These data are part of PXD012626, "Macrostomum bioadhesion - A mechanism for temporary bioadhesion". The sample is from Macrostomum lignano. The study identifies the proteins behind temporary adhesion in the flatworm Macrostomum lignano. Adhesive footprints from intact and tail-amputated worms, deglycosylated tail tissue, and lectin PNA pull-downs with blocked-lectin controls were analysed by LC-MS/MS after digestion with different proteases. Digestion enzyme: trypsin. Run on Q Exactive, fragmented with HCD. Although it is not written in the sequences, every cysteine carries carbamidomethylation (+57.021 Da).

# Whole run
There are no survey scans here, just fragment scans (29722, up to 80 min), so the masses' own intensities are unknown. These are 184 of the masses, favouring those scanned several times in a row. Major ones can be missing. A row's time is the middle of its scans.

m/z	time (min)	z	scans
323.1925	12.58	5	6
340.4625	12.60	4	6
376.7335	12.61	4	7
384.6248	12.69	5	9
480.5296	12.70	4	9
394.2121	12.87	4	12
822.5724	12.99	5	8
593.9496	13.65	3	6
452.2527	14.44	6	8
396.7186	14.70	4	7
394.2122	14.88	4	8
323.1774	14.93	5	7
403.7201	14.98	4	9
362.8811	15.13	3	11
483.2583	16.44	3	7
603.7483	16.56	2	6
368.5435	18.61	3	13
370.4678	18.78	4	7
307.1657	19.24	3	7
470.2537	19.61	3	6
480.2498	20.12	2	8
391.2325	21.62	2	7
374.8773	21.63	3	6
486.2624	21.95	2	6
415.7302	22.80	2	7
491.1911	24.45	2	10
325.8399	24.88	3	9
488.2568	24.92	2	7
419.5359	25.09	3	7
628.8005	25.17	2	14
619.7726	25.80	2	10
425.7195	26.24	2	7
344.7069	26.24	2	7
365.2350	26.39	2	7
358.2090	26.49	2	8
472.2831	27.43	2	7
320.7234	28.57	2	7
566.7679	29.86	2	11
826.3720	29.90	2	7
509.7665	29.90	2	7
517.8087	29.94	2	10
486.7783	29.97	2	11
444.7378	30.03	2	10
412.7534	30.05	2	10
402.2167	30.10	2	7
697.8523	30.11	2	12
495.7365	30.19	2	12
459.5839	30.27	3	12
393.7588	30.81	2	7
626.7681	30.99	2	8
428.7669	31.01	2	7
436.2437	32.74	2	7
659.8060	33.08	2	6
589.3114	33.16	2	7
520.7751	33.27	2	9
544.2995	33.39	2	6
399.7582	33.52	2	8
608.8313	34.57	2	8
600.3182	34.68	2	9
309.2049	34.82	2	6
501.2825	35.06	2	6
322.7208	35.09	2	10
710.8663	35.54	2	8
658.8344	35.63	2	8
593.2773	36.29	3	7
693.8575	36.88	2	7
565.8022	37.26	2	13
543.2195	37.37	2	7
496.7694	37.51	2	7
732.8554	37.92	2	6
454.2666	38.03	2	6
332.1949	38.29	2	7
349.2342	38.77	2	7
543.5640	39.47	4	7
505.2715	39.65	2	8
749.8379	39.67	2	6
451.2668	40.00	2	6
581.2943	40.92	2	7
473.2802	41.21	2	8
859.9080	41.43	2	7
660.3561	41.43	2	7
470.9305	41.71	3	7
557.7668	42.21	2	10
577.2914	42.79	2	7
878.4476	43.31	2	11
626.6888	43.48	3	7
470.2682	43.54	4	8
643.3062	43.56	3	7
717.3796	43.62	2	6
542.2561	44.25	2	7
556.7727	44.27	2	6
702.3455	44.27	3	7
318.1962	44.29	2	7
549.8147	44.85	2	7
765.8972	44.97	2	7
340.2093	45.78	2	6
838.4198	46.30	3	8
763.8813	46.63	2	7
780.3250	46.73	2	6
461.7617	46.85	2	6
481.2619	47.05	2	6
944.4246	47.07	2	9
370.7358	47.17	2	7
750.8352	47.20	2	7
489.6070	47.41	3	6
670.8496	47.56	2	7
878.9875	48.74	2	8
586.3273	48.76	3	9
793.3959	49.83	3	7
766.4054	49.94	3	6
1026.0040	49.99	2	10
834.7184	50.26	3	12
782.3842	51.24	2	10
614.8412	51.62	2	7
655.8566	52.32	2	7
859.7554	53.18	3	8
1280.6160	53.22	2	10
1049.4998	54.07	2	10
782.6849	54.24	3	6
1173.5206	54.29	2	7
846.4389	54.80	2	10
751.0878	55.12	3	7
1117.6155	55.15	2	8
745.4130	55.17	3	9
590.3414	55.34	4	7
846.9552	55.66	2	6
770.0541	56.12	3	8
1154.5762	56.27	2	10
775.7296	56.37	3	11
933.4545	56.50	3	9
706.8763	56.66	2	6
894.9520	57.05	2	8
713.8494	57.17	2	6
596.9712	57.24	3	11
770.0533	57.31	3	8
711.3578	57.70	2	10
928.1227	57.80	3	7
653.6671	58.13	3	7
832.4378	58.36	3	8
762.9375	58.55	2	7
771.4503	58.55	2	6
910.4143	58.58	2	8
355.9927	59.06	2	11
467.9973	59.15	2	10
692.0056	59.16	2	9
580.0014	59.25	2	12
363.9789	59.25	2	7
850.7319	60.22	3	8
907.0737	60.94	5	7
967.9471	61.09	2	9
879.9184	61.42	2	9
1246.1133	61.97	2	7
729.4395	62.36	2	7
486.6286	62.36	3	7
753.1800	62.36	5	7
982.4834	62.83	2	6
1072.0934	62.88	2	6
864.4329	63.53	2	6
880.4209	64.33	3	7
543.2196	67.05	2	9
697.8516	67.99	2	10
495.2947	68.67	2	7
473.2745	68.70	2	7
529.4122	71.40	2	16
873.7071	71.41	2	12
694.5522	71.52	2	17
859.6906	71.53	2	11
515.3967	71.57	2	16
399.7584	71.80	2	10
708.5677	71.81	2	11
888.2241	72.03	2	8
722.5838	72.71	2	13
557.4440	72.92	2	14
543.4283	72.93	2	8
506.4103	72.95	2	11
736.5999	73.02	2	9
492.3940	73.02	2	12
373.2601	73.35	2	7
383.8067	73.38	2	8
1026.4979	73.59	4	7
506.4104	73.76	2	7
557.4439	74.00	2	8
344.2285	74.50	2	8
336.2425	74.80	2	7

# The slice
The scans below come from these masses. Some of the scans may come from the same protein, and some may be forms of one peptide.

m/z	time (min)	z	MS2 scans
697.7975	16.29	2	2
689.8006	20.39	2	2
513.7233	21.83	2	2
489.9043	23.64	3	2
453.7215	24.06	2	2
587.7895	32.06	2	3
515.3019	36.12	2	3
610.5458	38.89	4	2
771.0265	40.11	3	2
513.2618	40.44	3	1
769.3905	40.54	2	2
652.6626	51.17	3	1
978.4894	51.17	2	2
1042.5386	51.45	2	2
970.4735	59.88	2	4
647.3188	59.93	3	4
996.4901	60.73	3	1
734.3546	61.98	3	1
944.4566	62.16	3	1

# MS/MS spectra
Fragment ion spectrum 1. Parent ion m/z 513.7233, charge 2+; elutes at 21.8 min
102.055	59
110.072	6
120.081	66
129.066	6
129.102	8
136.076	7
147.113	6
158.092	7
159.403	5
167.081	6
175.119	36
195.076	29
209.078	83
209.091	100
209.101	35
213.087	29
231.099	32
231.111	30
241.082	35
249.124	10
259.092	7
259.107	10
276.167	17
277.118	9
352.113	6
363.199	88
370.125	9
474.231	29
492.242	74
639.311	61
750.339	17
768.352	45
Interpreted peaks: 175.12 -> y1 | 276.17 -> y2 | 363.20 -> y3 | 492.24 -> y4 | 639.31 -> y5 | 768.35 -> y6 | 259.09 -> b2 | 158.09 -> y1-NH3 | 474.23 -> y4-H2O | 750.34 -> y6-H2O | 241.08 -> b2-H2O | 370.13 -> b3-H2O | 102.06 -> a1 | 231.10 -> a2 | 249.12 -> EF-CO internal | 259.11 -> EF-H2O internal | 277.12 -> EF internal | 120.08 -> Imm-F
First choice: EEEFESTR [confident]

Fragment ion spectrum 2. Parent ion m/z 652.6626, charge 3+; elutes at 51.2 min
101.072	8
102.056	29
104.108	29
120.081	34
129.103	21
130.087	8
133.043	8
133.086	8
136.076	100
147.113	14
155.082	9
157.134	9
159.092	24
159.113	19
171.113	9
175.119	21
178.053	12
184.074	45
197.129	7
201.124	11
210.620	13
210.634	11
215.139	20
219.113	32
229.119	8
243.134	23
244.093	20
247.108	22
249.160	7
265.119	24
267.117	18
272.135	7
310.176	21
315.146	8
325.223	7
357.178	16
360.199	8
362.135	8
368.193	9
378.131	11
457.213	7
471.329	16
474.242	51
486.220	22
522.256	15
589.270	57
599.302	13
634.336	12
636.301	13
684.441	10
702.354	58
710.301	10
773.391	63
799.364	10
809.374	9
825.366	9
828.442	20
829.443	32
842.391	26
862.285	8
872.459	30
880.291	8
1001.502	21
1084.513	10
Interpreted peaks: 175.12 -> y1 | 360.20 -> y3 | 474.24 -> y4 | 589.27 -> y5 | 702.35 -> y6 | 773.39 -> y7 | 872.46 -> y8 | 1001.50 -> y9 | 243.13 -> b2 | 486.22 -> b4 | 599.30 -> b5 | 842.39 -> b7 | 1084.51 -> b9 | 272.14 -> y2-NH3 | 457.21 -> y4-NH3 | 825.37 -> b7-NH3 | 215.14 -> a2 | 357.18 -> QDI internal | 101.07 -> Imm-Q | 102.06 -> Imm-E
First choice: LEQDINELEVALDNANR [confident]

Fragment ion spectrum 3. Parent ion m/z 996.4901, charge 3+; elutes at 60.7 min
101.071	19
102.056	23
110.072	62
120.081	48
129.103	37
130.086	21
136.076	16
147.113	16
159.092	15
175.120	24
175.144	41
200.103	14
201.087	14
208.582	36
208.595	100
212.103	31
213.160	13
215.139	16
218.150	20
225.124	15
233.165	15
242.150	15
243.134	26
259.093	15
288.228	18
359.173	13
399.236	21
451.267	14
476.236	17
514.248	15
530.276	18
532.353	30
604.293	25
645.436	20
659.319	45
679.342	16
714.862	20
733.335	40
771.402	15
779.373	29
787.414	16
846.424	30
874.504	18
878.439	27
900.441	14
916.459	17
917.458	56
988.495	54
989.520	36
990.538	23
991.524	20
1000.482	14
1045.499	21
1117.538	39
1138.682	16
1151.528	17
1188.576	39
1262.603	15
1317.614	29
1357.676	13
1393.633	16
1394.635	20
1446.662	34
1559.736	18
Interpreted peaks: 147.11 -> y1 | 218.15 -> y2 | 476.24 -> y4 | 604.29 -> y5 | 733.34 -> y6 | 846.42 -> y7 | 917.46 -> y8 | 988.50 -> y9 | 1117.54 -> y10 | 1188.58 -> y11 | 1317.61 -> y12 | 1446.66 -> y13 | 1559.74 -> y14 | 399.24 -> b3 | 530.28 -> b4 | 659.32 -> b5 | 787.41 -> b6 | 916.46 -> b7 | 1045.50 -> b8 | 1357.68 -> b11 | 679.34 -> b11^2 | 714.86 -> b12^2 | 771.40 -> b13^2 | 900.44 -> b15^2 | 1000.48 -> b17^2 | 129.10 -> y1-H2O | 130.09 -> y1-NH3 | 514.25 -> b8-H2O^2 | 200.10 -> QA internal | 201.09 -> EA internal | 215.14 -> LE-CO internal | 225.12 -> LE-H2O internal | 242.15 -> LQ internal | 243.13 -> LE internal | 259.09 -> EE internal | 101.07 -> Imm-Q | 102.06 -> Imm-E
First choice: RLEMEKEELQAALEEAEAALEQEEAK [confident]

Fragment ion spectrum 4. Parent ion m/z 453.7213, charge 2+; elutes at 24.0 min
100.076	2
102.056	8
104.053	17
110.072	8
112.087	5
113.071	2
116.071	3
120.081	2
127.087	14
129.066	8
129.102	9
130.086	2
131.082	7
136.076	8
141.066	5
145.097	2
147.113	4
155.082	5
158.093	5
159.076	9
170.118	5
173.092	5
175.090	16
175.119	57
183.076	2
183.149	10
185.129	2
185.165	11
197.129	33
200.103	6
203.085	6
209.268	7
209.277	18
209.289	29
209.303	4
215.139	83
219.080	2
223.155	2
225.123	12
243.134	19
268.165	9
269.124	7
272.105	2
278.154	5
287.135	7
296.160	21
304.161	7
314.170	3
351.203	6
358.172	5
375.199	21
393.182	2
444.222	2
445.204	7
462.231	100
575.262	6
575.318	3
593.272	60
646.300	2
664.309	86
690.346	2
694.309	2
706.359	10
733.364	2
Interpreted peaks: 175.12 -> y1 | 304.16 -> y2 | 375.20 -> y3 | 462.23 -> y4 | 593.27 -> y5 | 664.31 -> y6 | 243.13 -> b2 | 314.17 -> b3 | 158.09 -> y1-NH3 | 287.14 -> y2-NH3 | 358.17 -> y3-NH3 | 444.22 -> y4-H2O | 575.26 -> y5-H2O | 646.30 -> y6-H2O | 225.12 -> b2-H2O | 296.16 -> b3-H2O | 102.06 -> a1 | 215.14 -> a2 | 131.08 -> SA-CO internal | 141.07 -> SA-H2O internal | 159.08 -> SA internal | 175.09 -> AM-CO internal | 185.13 -> LA internal | 203.09 -> AM internal | 219.08 -> MS internal | 104.05 -> Imm-M | 112.09 -> Imm-R-NH3
First choice: ELAMSAER [confident]

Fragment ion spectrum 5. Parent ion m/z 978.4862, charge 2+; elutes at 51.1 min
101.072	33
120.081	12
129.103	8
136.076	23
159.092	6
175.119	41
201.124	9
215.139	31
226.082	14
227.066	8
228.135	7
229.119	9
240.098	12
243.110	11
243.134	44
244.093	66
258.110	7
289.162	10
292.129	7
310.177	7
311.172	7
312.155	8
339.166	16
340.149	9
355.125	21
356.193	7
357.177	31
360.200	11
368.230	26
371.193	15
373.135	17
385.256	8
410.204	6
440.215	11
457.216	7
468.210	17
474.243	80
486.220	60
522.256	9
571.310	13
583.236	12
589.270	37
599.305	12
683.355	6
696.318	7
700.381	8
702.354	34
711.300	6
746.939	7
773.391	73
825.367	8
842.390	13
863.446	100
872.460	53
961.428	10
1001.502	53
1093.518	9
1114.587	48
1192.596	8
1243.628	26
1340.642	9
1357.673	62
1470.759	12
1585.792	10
The same neutral mass as scan 2, at another charge and at about the same time. Shared peaks include that scan's y1, y3, y4, y5, y6, y7, y8 and y9.
Interpreted peaks: 175.12 -> y1 | 289.16 -> y2 | 360.20 -> y3 | 474.24 -> y4 | 589.27 -> y5 | 702.35 -> y6 | 773.39 -> y7 | 872.46 -> y8 | 1001.50 -> y9 | 1114.59 -> y10 | 1243.63 -> y11 | 1357.67 -> y12 | 1470.76 -> y13 | 1585.79 -> y14 | 243.13 -> b2 | 371.19 -> b3 | 486.22 -> b4 | 599.31 -> b5 | 842.39 -> b7 | 457.22 -> y4-NH3 | 1340.64 -> y12-NH3 | 468.21 -> b4-H2O | 696.32 -> b6-NH3 | 825.37 -> b7-NH3 | 215.14 -> a2 | 571.31 -> a5 | 201.12 -> DI-CO internal | 228.14 -> IN internal | 229.12 -> DI internal | 240.10 -> EQ-H2O internal | 244.09 -> QD internal | 258.11 -> EQ internal | 355.13 -> EQD-H2O internal | 357.18 -> QDI internal | 373.14 -> EQD internal | 101.07 -> Imm-Q
First choice: LEQDINELEVALDNANR [confident]

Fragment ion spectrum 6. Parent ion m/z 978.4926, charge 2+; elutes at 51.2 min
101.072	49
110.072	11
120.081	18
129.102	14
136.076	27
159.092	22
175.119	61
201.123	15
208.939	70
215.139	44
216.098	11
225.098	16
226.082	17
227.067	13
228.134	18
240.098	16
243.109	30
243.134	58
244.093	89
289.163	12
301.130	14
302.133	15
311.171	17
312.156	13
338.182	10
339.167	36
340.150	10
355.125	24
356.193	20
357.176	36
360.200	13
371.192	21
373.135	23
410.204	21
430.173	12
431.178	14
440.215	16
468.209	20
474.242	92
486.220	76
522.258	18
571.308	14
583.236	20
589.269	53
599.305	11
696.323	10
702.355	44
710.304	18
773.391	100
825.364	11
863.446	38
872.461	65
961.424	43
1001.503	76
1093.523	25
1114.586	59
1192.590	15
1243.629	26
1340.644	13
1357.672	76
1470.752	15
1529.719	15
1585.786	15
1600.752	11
Same neutral mass as scan 2, in a different charge state and at about the same time. The peaks in common include that scan's y1, y3, y4, y5, y6, y7, y8 and y9.
Interpreted peaks: 175.12 -> y1 | 289.16 -> y2 | 360.20 -> y3 | 474.24 -> y4 | 589.27 -> y5 | 702.36 -> y6 | 773.39 -> y7 | 872.46 -> y8 | 1001.50 -> y9 | 1114.59 -> y10 | 1243.63 -> y11 | 1357.67 -> y12 | 1470.75 -> y13 | 1585.79 -> y14 | 243.13 -> b2 | 371.19 -> b3 | 486.22 -> b4 | 599.31 -> b5 | 1340.64 -> y12-NH3 | 468.21 -> b4-H2O | 696.32 -> b6-NH3 | 825.36 -> b7-NH3 | 215.14 -> a2 | 571.31 -> a5 | 216.10 -> QD-CO internal | 228.13 -> IN internal | 244.09 -> QD internal | 355.13 -> EQD-H2O internal | 357.18 -> QDI internal | 373.14 -> EQD internal | 101.07 -> Imm-Q
First choice: LEQDINELEVALDNANR [confident]

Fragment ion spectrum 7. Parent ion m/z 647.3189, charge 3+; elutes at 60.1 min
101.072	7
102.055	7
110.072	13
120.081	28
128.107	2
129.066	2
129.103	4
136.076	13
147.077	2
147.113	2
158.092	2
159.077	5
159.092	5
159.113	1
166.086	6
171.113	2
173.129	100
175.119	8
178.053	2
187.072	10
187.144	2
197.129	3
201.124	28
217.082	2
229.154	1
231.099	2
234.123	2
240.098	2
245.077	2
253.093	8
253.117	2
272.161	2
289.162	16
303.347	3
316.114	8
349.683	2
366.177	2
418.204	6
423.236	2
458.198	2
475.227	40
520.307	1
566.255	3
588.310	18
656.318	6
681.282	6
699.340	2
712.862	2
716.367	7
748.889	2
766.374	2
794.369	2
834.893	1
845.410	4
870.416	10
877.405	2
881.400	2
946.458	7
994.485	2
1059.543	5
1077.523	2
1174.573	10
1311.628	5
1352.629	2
Interpreted peaks: 175.12 -> y1 | 289.16 -> y3 | 418.20 -> y4 | 475.23 -> y5 | 588.31 -> y6 | 716.37 -> y7 | 845.41 -> y8 | 946.46 -> y9 | 1059.54 -> y10 | 1174.57 -> y11 | 1311.63 -> y12 | 656.32 -> y12^2 | 712.86 -> y13^2 | 834.89 -> y15^2 | 870.42 -> y16^2 | 201.12 -> b2 | 272.16 -> b3 | 766.37 -> b7 | 881.40 -> b8 | 994.49 -> b9 | 1352.63 -> b12 | 158.09 -> y1-NH3 | 458.20 -> y5-NH3 | 699.34 -> y7-NH3 | 349.68 -> y7-H2O^2 | 1077.52 -> b10-H2O | 173.13 -> a2 | 159.08 -> AD-CO internal | 171.11 -> LG internal | 187.07 -> AD internal | 217.08 -> DE-CO internal | 231.10 -> TE internal | 245.08 -> DE internal | 253.09 -> HD internal | 316.11 -> ADE internal | 366.18 -> IHD internal | 101.07 -> Imm-Q | 102.06 -> Imm-E | 110.07 -> Imm-H
First choice: SLADEIHDLTEQLGEGGR [confident]

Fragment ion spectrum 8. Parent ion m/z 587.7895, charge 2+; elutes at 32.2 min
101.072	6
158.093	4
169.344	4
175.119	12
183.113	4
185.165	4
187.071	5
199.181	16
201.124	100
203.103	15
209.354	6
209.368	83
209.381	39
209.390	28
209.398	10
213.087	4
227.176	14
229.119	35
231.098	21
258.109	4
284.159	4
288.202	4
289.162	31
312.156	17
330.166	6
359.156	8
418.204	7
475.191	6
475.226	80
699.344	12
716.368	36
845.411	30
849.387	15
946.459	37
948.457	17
Relative to scan 7, this peptide measures about 765.37 Da lighter. Shared peaks include that scan's y1, y3, y4, y5, y7, y8 and y9. Moved by the same mass: scan 7's b9 to 229.12 (b2 here).
Interpreted peaks: 175.12 -> y1 | 289.16 -> y3 | 418.20 -> y4 | 475.23 -> y5 | 716.37 -> y7 | 845.41 -> y8 | 946.46 -> y9 | 229.12 -> b2 | 330.17 -> b3 | 158.09 -> y1-NH3 | 699.34 -> y7-NH3 | 312.16 -> b3-H2O | 201.12 -> a2 | 187.07 -> GE internal | 203.10 -> TE-CO internal | 213.09 -> TE-H2O internal | 231.10 -> TE internal | 258.11 -> EQ internal | 359.16 -> TEQ internal | 101.07 -> Imm-Q
First choice: DLTEQLGEGGR [confident]

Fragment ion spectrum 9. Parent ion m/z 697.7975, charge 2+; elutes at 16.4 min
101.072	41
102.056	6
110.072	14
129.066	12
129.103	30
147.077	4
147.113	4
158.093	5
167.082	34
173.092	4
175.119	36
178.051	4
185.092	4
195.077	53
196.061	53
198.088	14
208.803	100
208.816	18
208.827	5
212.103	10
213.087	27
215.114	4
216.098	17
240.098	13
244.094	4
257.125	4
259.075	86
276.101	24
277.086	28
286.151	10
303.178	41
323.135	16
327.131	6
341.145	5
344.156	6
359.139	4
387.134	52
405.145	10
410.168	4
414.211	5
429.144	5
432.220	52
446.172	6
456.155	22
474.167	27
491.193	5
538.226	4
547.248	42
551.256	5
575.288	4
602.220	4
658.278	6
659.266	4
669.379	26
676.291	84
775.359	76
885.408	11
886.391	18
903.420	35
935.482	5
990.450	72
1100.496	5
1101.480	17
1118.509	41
Interpreted peaks: 175.12 -> y1 | 303.18 -> y2 | 432.22 -> y3 | 547.25 -> y4 | 676.29 -> y5 | 775.36 -> y6 | 903.42 -> y7 | 990.45 -> y8 | 1118.51 -> y9 | 277.09 -> b2 | 405.15 -> b3 | 158.09 -> y1-NH3 | 286.15 -> y2-NH3 | 414.21 -> y3-H2O | 658.28 -> y5-H2O | 659.27 -> y5-NH3 | 885.41 -> y7-H2O | 886.39 -> y7-NH3 | 1100.50 -> y9-H2O | 1101.48 -> y9-NH3 | 213.09 -> b2-CH4SO | 259.08 -> b2-H2O | 341.15 -> b3-CH4SO | 387.13 -> b3-H2O | 474.17 -> b4-H2O | 602.22 -> b5-H2O | 102.06 -> a1 | 198.09 -> QS-H2O internal | 216.10 -> QS internal | 276.10 -> M(+15.99)Q internal | 344.16 -> QSQ internal | 491.19 -> M(+15.99)QSQ internal | 101.07 -> Imm-Q
First choice: EM(+15.99)QSQVEDEQR [confident]

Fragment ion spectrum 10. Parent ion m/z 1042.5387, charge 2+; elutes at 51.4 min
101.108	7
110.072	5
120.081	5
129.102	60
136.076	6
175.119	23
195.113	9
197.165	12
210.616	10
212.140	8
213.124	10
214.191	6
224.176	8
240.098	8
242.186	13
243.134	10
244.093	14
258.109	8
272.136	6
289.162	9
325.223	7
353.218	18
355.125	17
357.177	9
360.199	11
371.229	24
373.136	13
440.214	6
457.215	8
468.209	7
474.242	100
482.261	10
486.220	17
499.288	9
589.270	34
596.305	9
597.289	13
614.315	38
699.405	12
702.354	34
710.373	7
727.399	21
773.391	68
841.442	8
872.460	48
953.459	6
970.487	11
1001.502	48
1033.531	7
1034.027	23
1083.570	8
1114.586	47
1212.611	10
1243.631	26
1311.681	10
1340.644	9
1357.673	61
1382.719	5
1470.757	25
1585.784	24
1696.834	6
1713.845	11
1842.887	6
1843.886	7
Relative to scan 6, this peptide measures about 128.09 Da heavier. Shared peaks include scan 6's y7, y8, y9, y10, y11, y12, y13 and y14. Moved by the same mass: that scan's b2 to 371.23 (b3 here), b3 to 499.29 (b4 here), b4 to 614.32 (b5 here), b5 to 727.40 (b6 here).
Interpreted peaks: 175.12 -> y1 | 289.16 -> y2 | 360.20 -> y3 | 474.24 -> y4 | 589.27 -> y5 | 702.35 -> y6 | 773.39 -> y7 | 872.46 -> y8 | 1001.50 -> y9 | 1114.59 -> y10 | 1243.63 -> y11 | 1357.67 -> y12 | 1470.76 -> y13 | 1585.78 -> y14 | 1713.85 -> y15 | 1842.89 -> y16 | 242.19 -> b2 | 371.23 -> b3 | 499.29 -> b4 | 614.32 -> b5 | 727.40 -> b6 | 841.44 -> b7 | 970.49 -> b8 | 1083.57 -> b9 | 1212.61 -> b10 | 1311.68 -> b11 | 1382.72 -> b12 | 272.14 -> y2-NH3 | 457.22 -> y4-NH3 | 1340.64 -> y12-NH3 | 224.18 -> b2-H2O | 353.22 -> b3-H2O | 482.26 -> b4-NH3 | 596.31 -> b5-H2O | 597.29 -> b5-NH3 | 710.37 -> b6-NH3 | 953.46 -> b8-NH3 | 101.11 -> a1 | 214.19 -> a2 | 699.41 -> a6 | 1033.53 -> precursor-H2O^2 | 1034.03 -> precursor-NH3^2 | 240.10 -> EQ-H2O internal | 243.13 -> LE internal | 244.09 -> QD internal | 258.11 -> EQ internal | 355.13 -> EQD-H2O internal | 357.18 -> QDI internal | 373.14 -> EQD internal | 486.22 -> LEQD internal | 1843.89 -> y16 M+1
First choice: KLEQDINELEVALDNANR [confident]

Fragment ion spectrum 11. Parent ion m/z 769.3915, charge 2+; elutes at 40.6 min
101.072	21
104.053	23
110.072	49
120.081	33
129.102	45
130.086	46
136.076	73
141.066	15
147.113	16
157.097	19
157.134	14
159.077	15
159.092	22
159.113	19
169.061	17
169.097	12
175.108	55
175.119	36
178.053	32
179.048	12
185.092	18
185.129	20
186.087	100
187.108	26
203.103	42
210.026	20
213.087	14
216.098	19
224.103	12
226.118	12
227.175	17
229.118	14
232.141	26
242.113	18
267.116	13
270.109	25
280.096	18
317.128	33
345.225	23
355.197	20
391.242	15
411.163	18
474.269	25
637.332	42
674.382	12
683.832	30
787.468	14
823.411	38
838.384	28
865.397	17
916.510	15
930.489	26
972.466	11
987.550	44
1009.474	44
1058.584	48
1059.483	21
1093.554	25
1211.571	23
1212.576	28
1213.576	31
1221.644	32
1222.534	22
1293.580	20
Interpreted peaks: no assignments
First choice: not identified

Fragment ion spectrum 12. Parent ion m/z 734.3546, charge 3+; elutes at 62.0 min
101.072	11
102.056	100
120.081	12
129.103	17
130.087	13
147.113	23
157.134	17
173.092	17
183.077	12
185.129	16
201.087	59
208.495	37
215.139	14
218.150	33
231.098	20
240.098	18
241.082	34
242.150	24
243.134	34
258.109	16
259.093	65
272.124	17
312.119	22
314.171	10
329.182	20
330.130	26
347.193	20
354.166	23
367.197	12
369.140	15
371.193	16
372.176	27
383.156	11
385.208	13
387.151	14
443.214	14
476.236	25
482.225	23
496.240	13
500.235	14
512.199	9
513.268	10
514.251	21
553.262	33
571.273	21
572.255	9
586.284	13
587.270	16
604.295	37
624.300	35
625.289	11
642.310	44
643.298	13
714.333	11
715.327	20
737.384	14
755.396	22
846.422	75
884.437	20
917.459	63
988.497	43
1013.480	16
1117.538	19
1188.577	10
Compared with scan 3, the neutral mass is about 786.41 Da lighter. Shared peaks include that scan's y2, y4, y5, y7, y8, y9, y10 and y11. Shifted by that mass: scan 3's b8 to 259.09 (b2 here), b11 to 571.27 (b5 here).
Interpreted peaks: 147.11 -> y1 | 218.15 -> y2 | 347.19 -> y3 | 476.24 -> y4 | 604.30 -> y5 | 846.42 -> y7 | 917.46 -> y8 | 988.50 -> y9 | 1117.54 -> y10 | 1188.58 -> y11 | 259.09 -> b2 | 372.18 -> b3 | 500.24 -> b4 | 571.27 -> b5 | 642.31 -> b6 | 755.40 -> b7 | 884.44 -> b8 | 1013.48 -> b9 | 129.10 -> y1-H2O | 130.09 -> y1-NH3 | 329.18 -> y3-H2O | 586.28 -> y5-H2O | 587.27 -> y5-NH3 | 715.33 -> y6-H2O | 241.08 -> b2-H2O | 354.17 -> b3-H2O | 482.23 -> b4-H2O | 553.26 -> b5-H2O | 624.30 -> b6-H2O | 625.29 -> b6-NH3 | 737.38 -> b7-H2O | 102.06 -> a1 | 231.10 -> a2 | 157.13 -> AL-CO internal | 173.09 -> EA-CO internal | 183.08 -> EA-H2O internal | 185.13 -> AL internal | 201.09 -> EA internal | 215.14 -> EL-CO internal | 240.10 -> EQ-H2O internal | 242.15 -> LQ internal | 243.13 -> EL internal | 258.11 -> EQ internal | 272.12 -> AEA internal | 312.12 -> EEA-H2O internal | 314.17 -> ALE internal | 330.13 -> EEA internal | 369.14 -> EQE-H2O internal | 371.19 -> ELQ internal | 385.21 -> AALE internal | 387.15 -> EQE internal | 443.21 -> ALEE internal | 101.07 -> Imm-Q
First choice: EELQAALEEAEAALEQEEAK [confident]

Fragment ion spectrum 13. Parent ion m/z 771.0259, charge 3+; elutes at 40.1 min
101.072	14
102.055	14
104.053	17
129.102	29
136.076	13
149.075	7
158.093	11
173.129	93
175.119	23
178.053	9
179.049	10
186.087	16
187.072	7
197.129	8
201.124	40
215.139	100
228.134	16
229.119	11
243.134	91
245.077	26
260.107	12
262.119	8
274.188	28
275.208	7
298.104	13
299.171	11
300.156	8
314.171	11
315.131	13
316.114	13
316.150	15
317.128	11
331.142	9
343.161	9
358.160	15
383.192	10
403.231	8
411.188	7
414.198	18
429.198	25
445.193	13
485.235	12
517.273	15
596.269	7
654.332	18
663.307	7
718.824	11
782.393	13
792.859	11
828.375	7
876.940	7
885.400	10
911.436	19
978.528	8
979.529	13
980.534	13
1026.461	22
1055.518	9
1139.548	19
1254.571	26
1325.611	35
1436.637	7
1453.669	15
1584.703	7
Interpreted peaks: 175.12 -> y1 | 274.19 -> y2 | 403.23 -> y3 | 517.27 -> y4 | 654.33 -> y5 | 782.39 -> y6 | 911.44 -> y7 | 1026.46 -> y8 | 1139.55 -> y9 | 1254.57 -> y10 | 1325.61 -> y11 | 663.31 -> y11^2 | 1453.67 -> y12 | 1584.70 -> y13 | 792.86 -> y13^2 | 828.38 -> y14^2 | 885.40 -> y15^2 | 243.13 -> b2 | 314.17 -> b3 | 429.20 -> b4 | 158.09 -> y1-NH3 | 1436.64 -> y12-NH3 | 718.82 -> y12-NH3^2 | 411.19 -> b4-H2O | 215.14 -> a2 | 186.09 -> NA internal | 187.07 -> AD internal | 201.12 -> DI-CO internal | 228.13 -> IN internal | 229.12 -> DI internal | 245.08 -> DE internal | 260.11 -> MQ internal | 298.10 -> EAD-H2O internal | 299.17 -> INA internal | 300.16 -> ADI internal | 315.13 -> QAD internal | 316.11 -> EAD internal | 317.13 -> NAM internal | 331.14 -> AMQ internal | 343.16 -> DIN internal | 358.16 -> LDE internal | 414.20 -> ADIN internal | 101.07 -> Imm-Q | 102.06 -> Imm-E | 104.05 -> Imm-M
First choice: LEADINAMQADLDEQHNEVR [confident]

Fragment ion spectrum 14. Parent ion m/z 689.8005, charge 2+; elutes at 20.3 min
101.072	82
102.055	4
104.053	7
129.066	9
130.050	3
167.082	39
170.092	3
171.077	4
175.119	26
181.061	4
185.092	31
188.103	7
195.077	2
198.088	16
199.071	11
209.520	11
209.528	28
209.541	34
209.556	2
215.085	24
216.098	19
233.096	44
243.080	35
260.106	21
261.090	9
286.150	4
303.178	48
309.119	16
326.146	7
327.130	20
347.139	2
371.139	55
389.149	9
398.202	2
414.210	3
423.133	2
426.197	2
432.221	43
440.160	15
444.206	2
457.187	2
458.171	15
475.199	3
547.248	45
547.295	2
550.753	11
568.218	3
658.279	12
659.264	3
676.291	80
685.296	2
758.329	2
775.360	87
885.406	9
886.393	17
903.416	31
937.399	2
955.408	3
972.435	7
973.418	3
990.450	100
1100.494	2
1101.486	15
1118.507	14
Against scan 9, the neutral mass is about 15.99 Da lighter. The peaks in common include scan 9's y2, y3, y4, y5, y6, y7, y8 and y9. Moved by the same mass: scan 9's b2 to 261.09, b3 to 389.15.
Interpreted peaks: 175.12 -> y1 | 303.18 -> y2 | 432.22 -> y3 | 547.25 -> y4 | 676.29 -> y5 | 775.36 -> y6 | 903.42 -> y7 | 990.45 -> y8 | 1118.51 -> y9 | 261.09 -> b2 | 389.15 -> b3 | 286.15 -> y2-NH3 | 414.21 -> y3-H2O | 658.28 -> y5-H2O | 659.26 -> y5-NH3 | 758.33 -> y6-NH3 | 885.41 -> y7-H2O | 886.39 -> y7-NH3 | 972.44 -> y8-H2O | 973.42 -> y8-NH3 | 1100.49 -> y9-H2O | 1101.49 -> y9-NH3 | 550.75 -> y9-H2O^2 | 243.08 -> b2-H2O | 371.14 -> b3-H2O | 458.17 -> b4-H2O | 685.30 -> b6-H2O | 102.06 -> a1 | 233.10 -> a2 | 188.10 -> QS-CO internal | 198.09 -> QS-H2O internal | 216.10 -> QS internal | 260.11 -> MQ internal | 347.14 -> MQS internal | 475.20 -> MQSQ internal | 101.07 -> Imm-Q | 104.05 -> Imm-M
First choice: EMQSQVEDEQR [confident]

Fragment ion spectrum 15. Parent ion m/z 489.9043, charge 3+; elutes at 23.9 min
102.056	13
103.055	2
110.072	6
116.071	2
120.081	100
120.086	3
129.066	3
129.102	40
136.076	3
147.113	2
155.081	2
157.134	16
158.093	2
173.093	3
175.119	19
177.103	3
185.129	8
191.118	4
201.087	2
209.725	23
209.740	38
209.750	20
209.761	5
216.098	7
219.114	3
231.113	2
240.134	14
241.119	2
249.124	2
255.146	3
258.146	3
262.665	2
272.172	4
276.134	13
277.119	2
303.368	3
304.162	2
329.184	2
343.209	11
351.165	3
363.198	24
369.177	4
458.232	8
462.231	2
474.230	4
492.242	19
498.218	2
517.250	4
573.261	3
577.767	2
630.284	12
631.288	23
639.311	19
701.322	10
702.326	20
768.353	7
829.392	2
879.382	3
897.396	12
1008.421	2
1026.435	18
Interpreted peaks: 175.12 -> y1 | 363.20 -> y3 | 492.24 -> y4 | 639.31 -> y5 | 768.35 -> y6 | 897.40 -> y7 | 1026.44 -> y8 | 577.77 -> y9^2 | 185.13 -> b2 | 829.39 -> b7 | 158.09 -> y1-NH3 | 474.23 -> y4-H2O | 879.38 -> y7-H2O | 1008.42 -> y8-H2O | 157.13 -> a2 | 173.09 -> AE-CO internal | 201.09 -> AE internal | 240.13 -> EK-H2O internal | 249.12 -> EF-CO internal | 258.15 -> EK internal | 277.12 -> EF internal | 329.18 -> AEK internal | 102.06 -> Imm-E | 120.08 -> Imm-F
First choice: LAEKEEEFESTR [tentative] / IAEKEEEFESTR [tentative]

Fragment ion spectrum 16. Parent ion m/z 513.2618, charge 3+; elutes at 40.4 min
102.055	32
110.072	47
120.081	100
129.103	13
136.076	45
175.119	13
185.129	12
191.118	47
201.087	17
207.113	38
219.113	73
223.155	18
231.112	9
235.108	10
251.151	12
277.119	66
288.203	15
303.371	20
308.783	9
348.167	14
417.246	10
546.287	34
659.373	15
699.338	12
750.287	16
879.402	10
Interpreted peaks: 175.12 -> y1 | 288.20 -> y2 | 417.25 -> y3 | 546.29 -> y4 | 659.37 -> y5 | 879.40 -> b8 | 102.06 -> Imm-E | 136.08 -> Imm-Y
First choice: KANMYAAELEELR [fairly confident]

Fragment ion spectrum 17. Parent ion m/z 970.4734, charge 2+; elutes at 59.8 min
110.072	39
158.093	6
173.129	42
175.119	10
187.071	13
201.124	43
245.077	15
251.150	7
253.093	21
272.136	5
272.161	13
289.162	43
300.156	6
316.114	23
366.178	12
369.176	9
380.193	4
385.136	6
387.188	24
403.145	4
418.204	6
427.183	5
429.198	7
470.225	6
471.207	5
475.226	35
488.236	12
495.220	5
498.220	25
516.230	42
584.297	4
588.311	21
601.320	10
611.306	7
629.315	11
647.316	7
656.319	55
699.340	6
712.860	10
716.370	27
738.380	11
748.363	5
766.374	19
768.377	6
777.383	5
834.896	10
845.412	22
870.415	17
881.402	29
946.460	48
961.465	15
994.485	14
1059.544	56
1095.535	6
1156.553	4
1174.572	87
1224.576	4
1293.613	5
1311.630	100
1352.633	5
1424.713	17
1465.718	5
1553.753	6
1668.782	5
The same neutral mass as scan 7, at another charge and at about the same time. Recurring here: that scan's y9, y10, y11, y12, y12^2, y13^2, y15^2 and y16^2.
Interpreted peaks: 175.12 -> y1 | 289.16 -> y3 | 418.20 -> y4 | 475.23 -> y5 | 588.31 -> y6 | 716.37 -> y7 | 845.41 -> y8 | 946.46 -> y9 | 1059.54 -> y10 | 1174.57 -> y11 | 1311.63 -> y12 | 656.32 -> y12^2 | 1424.71 -> y13 | 712.86 -> y13^2 | 1553.75 -> y14 | 777.38 -> y14^2 | 1668.78 -> y15 | 834.90 -> y15^2 | 870.42 -> y16^2 | 201.12 -> b2 | 272.16 -> b3 | 387.19 -> b4 | 516.23 -> b5 | 629.32 -> b6 | 766.37 -> b7 | 881.40 -> b8 | 994.49 -> b9 | 1095.54 -> b10 | 1224.58 -> b11 | 1352.63 -> b12 | 1465.72 -> b13 | 158.09 -> y1-NH3 | 272.14 -> y3-NH3 | 699.34 -> y7-NH3 | 1156.55 -> y11-H2O | 1293.61 -> y12-H2O | 647.32 -> y12-H2O^2 | 768.38 -> y14-H2O^2 | 369.18 -> b4-H2O | 498.22 -> b5-H2O | 611.31 -> b6-H2O | 748.36 -> b7-H2O | 173.13 -> a2 | 488.24 -> a5 | 601.32 -> a6 | 738.38 -> a7 | 961.47 -> precursor-H2O^2 | 187.07 -> AD internal | 245.08 -> DE internal | 251.15 -> IH internal | 253.09 -> HD internal | 300.16 -> LAD internal | 316.11 -> ADE internal | 366.18 -> IHD internal | 380.19 -> EIH internal | 429.20 -> LADE internal | 495.22 -> DEIH internal | 110.07 -> Imm-H
First choice: SLADEIHDLTEQLGEGGR [confident]

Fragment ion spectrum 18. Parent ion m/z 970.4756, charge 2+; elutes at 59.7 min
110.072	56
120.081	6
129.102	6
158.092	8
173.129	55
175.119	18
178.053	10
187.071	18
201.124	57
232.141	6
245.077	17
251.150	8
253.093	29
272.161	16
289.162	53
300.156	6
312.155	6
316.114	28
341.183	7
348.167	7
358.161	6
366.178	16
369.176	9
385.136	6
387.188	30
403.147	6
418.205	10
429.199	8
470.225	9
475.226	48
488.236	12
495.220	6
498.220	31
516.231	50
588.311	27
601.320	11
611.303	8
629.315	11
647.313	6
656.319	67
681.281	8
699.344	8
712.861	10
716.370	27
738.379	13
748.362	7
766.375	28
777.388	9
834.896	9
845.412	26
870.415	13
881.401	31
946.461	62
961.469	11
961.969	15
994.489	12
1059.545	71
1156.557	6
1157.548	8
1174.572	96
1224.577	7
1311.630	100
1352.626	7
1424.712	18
Same neutral mass as scan 7, at another charge and at about the same time. Recurring here: scan 7's y9, y10, y11, y12, y12^2, y13^2, y15^2 and y16^2.
Interpreted peaks: 175.12 -> y1 | 232.14 -> y2 | 289.16 -> y3 | 418.21 -> y4 | 475.23 -> y5 | 588.31 -> y6 | 716.37 -> y7 | 845.41 -> y8 | 946.46 -> y9 | 1059.55 -> y10 | 1174.57 -> y11 | 1311.63 -> y12 | 656.32 -> y12^2 | 1424.71 -> y13 | 712.86 -> y13^2 | 777.39 -> y14^2 | 834.90 -> y15^2 | 870.42 -> y16^2 | 201.12 -> b2 | 272.16 -> b3 | 387.19 -> b4 | 516.23 -> b5 | 629.32 -> b6 | 766.38 -> b7 | 881.40 -> b8 | 994.49 -> b9 | 1224.58 -> b11 | 1352.63 -> b12 | 158.09 -> y1-NH3 | 699.34 -> y7-NH3 | 1156.56 -> y11-H2O | 1157.55 -> y11-NH3 | 647.31 -> y12-H2O^2 | 369.18 -> b4-H2O | 498.22 -> b5-H2O | 611.30 -> b6-H2O | 748.36 -> b7-H2O | 173.13 -> a2 | 488.24 -> a5 | 601.32 -> a6 | 738.38 -> a7 | 961.47 -> precursor-H2O^2 | 961.97 -> precursor-NH3^2 | 187.07 -> AD internal | 245.08 -> DE internal | 251.15 -> IH internal | 253.09 -> HD internal | 300.16 -> LAD internal | 316.11 -> ADE internal | 358.16 -> DEI internal | 366.18 -> IHD internal | 429.20 -> LADE internal | 495.22 -> DEIH internal | 110.07 -> Imm-H
First choice: SLADEIHDLTEQLGEGGR [confident]

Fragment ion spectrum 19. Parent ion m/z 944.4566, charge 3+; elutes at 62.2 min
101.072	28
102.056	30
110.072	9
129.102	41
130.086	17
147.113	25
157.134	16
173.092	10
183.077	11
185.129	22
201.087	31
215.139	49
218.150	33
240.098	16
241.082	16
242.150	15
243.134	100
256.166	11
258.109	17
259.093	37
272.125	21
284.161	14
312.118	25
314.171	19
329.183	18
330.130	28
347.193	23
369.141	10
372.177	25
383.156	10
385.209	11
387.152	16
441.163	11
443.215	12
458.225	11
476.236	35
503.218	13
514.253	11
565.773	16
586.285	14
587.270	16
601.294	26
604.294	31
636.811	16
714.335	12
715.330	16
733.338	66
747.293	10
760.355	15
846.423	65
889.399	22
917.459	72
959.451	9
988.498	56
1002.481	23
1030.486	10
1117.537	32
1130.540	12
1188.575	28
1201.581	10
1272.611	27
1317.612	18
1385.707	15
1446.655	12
Relative to scan 3, this peptide measures about 156.10 Da lighter. Recurring here: that scan's y6, y7, y8, y9, y10, y11, y12 and y13. Shifted by that mass: that scan's b3 to 243.13 (b2 here), b5 to 503.22 (b4 here), b7 to 760.36 (b6 here), b8 to 889.40 (b7 here), b11 to 1201.58 (b10 here).
Interpreted peaks: 147.11 -> y1 | 218.15 -> y2 | 347.19 -> y3 | 476.24 -> y4 | 604.29 -> y5 | 733.34 -> y6 | 846.42 -> y7 | 917.46 -> y8 | 988.50 -> y9 | 1117.54 -> y10 | 1188.58 -> y11 | 1317.61 -> y12 | 1446.66 -> y13 | 243.13 -> b2 | 503.22 -> b4 | 760.36 -> b6 | 889.40 -> b7 | 1002.48 -> b8 | 1130.54 -> b9 | 565.77 -> b9^2 | 1201.58 -> b10 | 601.29 -> b10^2 | 1272.61 -> b11 | 636.81 -> b11^2 | 1385.71 -> b12 | 129.10 -> y1-H2O | 130.09 -> y1-NH3 | 329.18 -> y3-H2O | 458.23 -> y4-H2O | 586.29 -> y5-H2O | 587.27 -> y5-NH3 | 715.33 -> y6-H2O | 215.14 -> a2 | 157.13 -> AL-CO internal | 173.09 -> EA-CO internal | 183.08 -> EA-H2O internal | 185.13 -> AL internal | 201.09 -> EA internal | 240.10 -> EQ-H2O internal | 241.08 -> EE-H2O internal | 242.15 -> LQ internal | 256.17 -> AAL internal | 258.11 -> EQ internal | 259.09 -> EE internal | 272.13 -> AEA internal | 312.12 -> EEA-H2O internal | 314.17 -> ALE internal | 330.13 -> EEA internal | 369.14 -> EQE-H2O internal | 372.18 -> EEL internal | 385.21 -> AALE internal | 387.15 -> EQE internal | 443.22 -> ALEE internal | 101.07 -> Imm-Q | 102.06 -> Imm-E
First choice: LEMEKEELQAALEEAEAALEQEEAK [confident]

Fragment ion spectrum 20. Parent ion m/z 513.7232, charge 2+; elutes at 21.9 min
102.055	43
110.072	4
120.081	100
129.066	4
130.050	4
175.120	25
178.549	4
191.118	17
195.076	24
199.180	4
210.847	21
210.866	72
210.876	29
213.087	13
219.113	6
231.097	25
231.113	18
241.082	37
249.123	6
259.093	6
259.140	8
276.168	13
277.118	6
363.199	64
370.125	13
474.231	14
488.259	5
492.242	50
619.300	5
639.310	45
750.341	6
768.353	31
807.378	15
Same precursor as scan 1 and at about the same time. Recurring here: that scan's b2, y1, y2, y3, y4, y5 and y6.
Interpreted peaks: 175.12 -> y1 | 276.17 -> y2 | 363.20 -> y3 | 492.24 -> y4 | 639.31 -> y5 | 768.35 -> y6 | 259.09 -> b2 | 259.14 -> y2-NH3 | 474.23 -> y4-H2O | 750.34 -> y6-H2O | 241.08 -> b2-H2O | 370.13 -> b3-H2O | 102.06 -> a1 | 231.10 -> a2 | 249.12 -> EF-CO internal | 277.12 -> EF internal | 120.08 -> Imm-F
First choice: EEEFESTR [confident]

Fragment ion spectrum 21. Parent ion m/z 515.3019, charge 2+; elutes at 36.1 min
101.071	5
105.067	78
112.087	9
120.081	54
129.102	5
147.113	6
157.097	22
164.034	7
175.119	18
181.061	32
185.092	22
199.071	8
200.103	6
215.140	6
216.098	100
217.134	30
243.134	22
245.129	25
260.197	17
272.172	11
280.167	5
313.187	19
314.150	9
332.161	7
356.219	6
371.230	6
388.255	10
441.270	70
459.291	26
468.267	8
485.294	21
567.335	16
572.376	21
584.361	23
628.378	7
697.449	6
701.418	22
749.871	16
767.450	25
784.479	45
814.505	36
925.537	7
Interpreted peaks: 147.11 -> y1 | 260.20 -> y2 | 388.26 -> y3 | 459.29 -> y4 | 572.38 -> y5 | 701.42 -> y6 | 814.51 -> y7 | 216.10 -> b2 | 129.10 -> y1-H2O | 371.23 -> y3-NH3 | 925.54 -> y8-NH3 | 199.07 -> b2-NH3 | 313.19 -> IAQ internal | 356.22 -> LEI internal | 101.07 -> Imm-Q
First choice: SQLEIAQLK [confident]

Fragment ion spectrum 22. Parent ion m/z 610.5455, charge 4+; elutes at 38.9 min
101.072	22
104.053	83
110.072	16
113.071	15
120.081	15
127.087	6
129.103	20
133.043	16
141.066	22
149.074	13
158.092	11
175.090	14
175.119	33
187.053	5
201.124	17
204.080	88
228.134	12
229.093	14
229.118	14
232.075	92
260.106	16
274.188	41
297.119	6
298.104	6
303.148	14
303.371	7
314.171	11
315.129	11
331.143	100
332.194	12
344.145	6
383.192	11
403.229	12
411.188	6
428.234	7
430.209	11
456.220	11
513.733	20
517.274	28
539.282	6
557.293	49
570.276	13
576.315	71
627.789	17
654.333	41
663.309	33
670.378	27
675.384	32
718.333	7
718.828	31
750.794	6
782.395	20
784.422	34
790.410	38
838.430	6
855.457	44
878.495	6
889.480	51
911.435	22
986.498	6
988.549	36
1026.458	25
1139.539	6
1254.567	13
Relative to scan 13, this peptide measures about 128.10 Da heavier. Shared peaks include that scan's y4, y5, y6, y7, y8, y9, y10 and y11^2. Shifted by that mass: that scan's b4 to 557.29 (b5 here).
Interpreted peaks: 175.12 -> y1 | 274.19 -> y2 | 403.23 -> y3 | 517.27 -> y4 | 654.33 -> y5 | 782.40 -> y6 | 911.44 -> y7 | 456.22 -> y7^2 | 1026.46 -> y8 | 513.73 -> y8^2 | 1139.54 -> y9 | 570.28 -> y9^2 | 1254.57 -> y10 | 627.79 -> y10^2 | 663.31 -> y11^2 | 557.29 -> b5 | 670.38 -> b6 | 784.42 -> b7 | 855.46 -> b8 | 428.23 -> b8^2 | 986.50 -> b9 | 158.09 -> y1-NH3 | 718.33 -> y12-H2O^2 | 718.83 -> y12-NH3^2 | 539.28 -> b5-H2O | 838.43 -> b8-NH3 | 201.12 -> DI-CO internal | 228.13 -> IN internal | 229.12 -> DI internal | 260.11 -> MQ internal | 314.17 -> LEA internal | 315.13 -> QAD internal | 331.14 -> AMQ internal | 344.15 -> DLD internal | 430.21 -> INAM internal | 101.07 -> Imm-Q | 104.05 -> Imm-M | 110.07 -> Imm-H
First choice: KLEADINAMQADLDEQHNEVR [confident]

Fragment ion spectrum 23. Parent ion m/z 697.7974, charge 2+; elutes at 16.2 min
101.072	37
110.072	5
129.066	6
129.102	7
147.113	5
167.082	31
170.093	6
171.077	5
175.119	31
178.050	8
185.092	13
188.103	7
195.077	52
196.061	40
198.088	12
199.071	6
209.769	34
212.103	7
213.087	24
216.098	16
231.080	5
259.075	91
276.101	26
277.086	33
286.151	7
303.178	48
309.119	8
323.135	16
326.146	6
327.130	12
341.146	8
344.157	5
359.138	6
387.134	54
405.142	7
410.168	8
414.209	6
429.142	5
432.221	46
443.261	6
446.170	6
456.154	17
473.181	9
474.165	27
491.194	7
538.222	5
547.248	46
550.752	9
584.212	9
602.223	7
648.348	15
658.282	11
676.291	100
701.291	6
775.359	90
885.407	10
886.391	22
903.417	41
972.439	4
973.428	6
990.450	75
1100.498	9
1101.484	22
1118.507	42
The same precursor as scan 9 and at about the same time. Shared peaks include that scan's y2, y3, y4, y5, y6, y7, y8 and y9.
Interpreted peaks: 175.12 -> y1 | 303.18 -> y2 | 432.22 -> y3 | 547.25 -> y4 | 676.29 -> y5 | 775.36 -> y6 | 903.42 -> y7 | 990.45 -> y8 | 1118.51 -> y9 | 277.09 -> b2 | 405.14 -> b3 | 286.15 -> y2-NH3 | 414.21 -> y3-H2O | 658.28 -> y5-H2O | 885.41 -> y7-H2O | 886.39 -> y7-NH3 | 972.44 -> y8-H2O | 973.43 -> y8-NH3 | 1100.50 -> y9-H2O | 1101.48 -> y9-NH3 | 550.75 -> y9-H2O^2 | 213.09 -> b2-CH4SO | 259.08 -> b2-H2O | 341.15 -> b3-CH4SO | 387.13 -> b3-H2O | 474.17 -> b4-H2O | 602.22 -> b5-H2O | 701.29 -> b6-H2O | 188.10 -> QS-CO internal | 198.09 -> QS-H2O internal | 216.10 -> QS internal | 276.10 -> M(+15.99)Q internal | 326.15 -> QSQ-H2O internal | 344.16 -> QSQ internal | 491.19 -> M(+15.99)QSQ internal | 101.07 -> Imm-Q
First choice: EM(+15.99)QSQVEDEQR [confident]

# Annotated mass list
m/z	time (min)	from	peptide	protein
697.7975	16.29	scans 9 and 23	EM(+15.99)QSQVEDEQR	Paramyosin (A0A1I8JI03)
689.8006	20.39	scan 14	EMQSQVEDEQR	Paramyosin (A0A1I8JI03)
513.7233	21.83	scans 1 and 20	EEEFESTR	Paramyosin (A0A1I8JI03)
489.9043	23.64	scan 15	LAEKEEEFESTR (I or L uncertain)	Paramyosin (A0A1I8JI03)
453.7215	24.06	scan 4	ELAMSAER	Paramyosin (A0A1I8JI03)
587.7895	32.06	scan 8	DLTEQLGEGGR	Paramyosin (A0A1I8JI03)
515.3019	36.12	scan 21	SQLEIAQLK	Paramyosin (A0A1I8JI03)
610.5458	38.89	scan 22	KLEADINAMQADLDEQHNEVR	Paramyosin (A0A1I8JI03)
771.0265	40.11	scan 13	LEADINAMQADLDEQHNEVR	Paramyosin (A0A1I8JI03)
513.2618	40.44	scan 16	KANMYAAELEELR	Paramyosin (A0A1I8JI03)
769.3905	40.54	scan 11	unassigned	-
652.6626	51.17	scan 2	LEQDINELEVALDNANR	Paramyosin (A0A1I8JI03)
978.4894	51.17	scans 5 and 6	LEQDINELEVALDNANR	Paramyosin (A0A1I8JI03)
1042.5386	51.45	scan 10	KLEQDINELEVALDNANR	Paramyosin (A0A1I8JI03)
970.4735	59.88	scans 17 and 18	SLADEIHDLTEQLGEGGR	Paramyosin (A0A1I8JI03)
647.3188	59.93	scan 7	SLADEIHDLTEQLGEGGR	Paramyosin (A0A1I8JI03)
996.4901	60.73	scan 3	RLEMEKEELQAALEEAEAALEQEEAK	Paramyosin (A0A1I8JI03)
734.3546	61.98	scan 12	EELQAALEEAEAALEQEEAK	Paramyosin (A0A1I8JI03)
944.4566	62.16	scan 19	LEMEKEELQAALEEAEAALEQEEAK	Paramyosin (A0A1I8JI03)

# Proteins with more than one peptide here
- Scans 1, 2, 3, 4, 5, 6, 7, 8, 9, 10, 12, 13, 14, 15, 16, 17, 18, 19, 20, 21, 22 and 23: 15 peptides of Paramyosin (A0A1I8JI03). These scans cover residues 1530-1547, 1558-1583, 1587-1595, 1602-1613, 1643-1660, 1678-1688, 1695-1715 and 1755-1775 of its 1988 residues.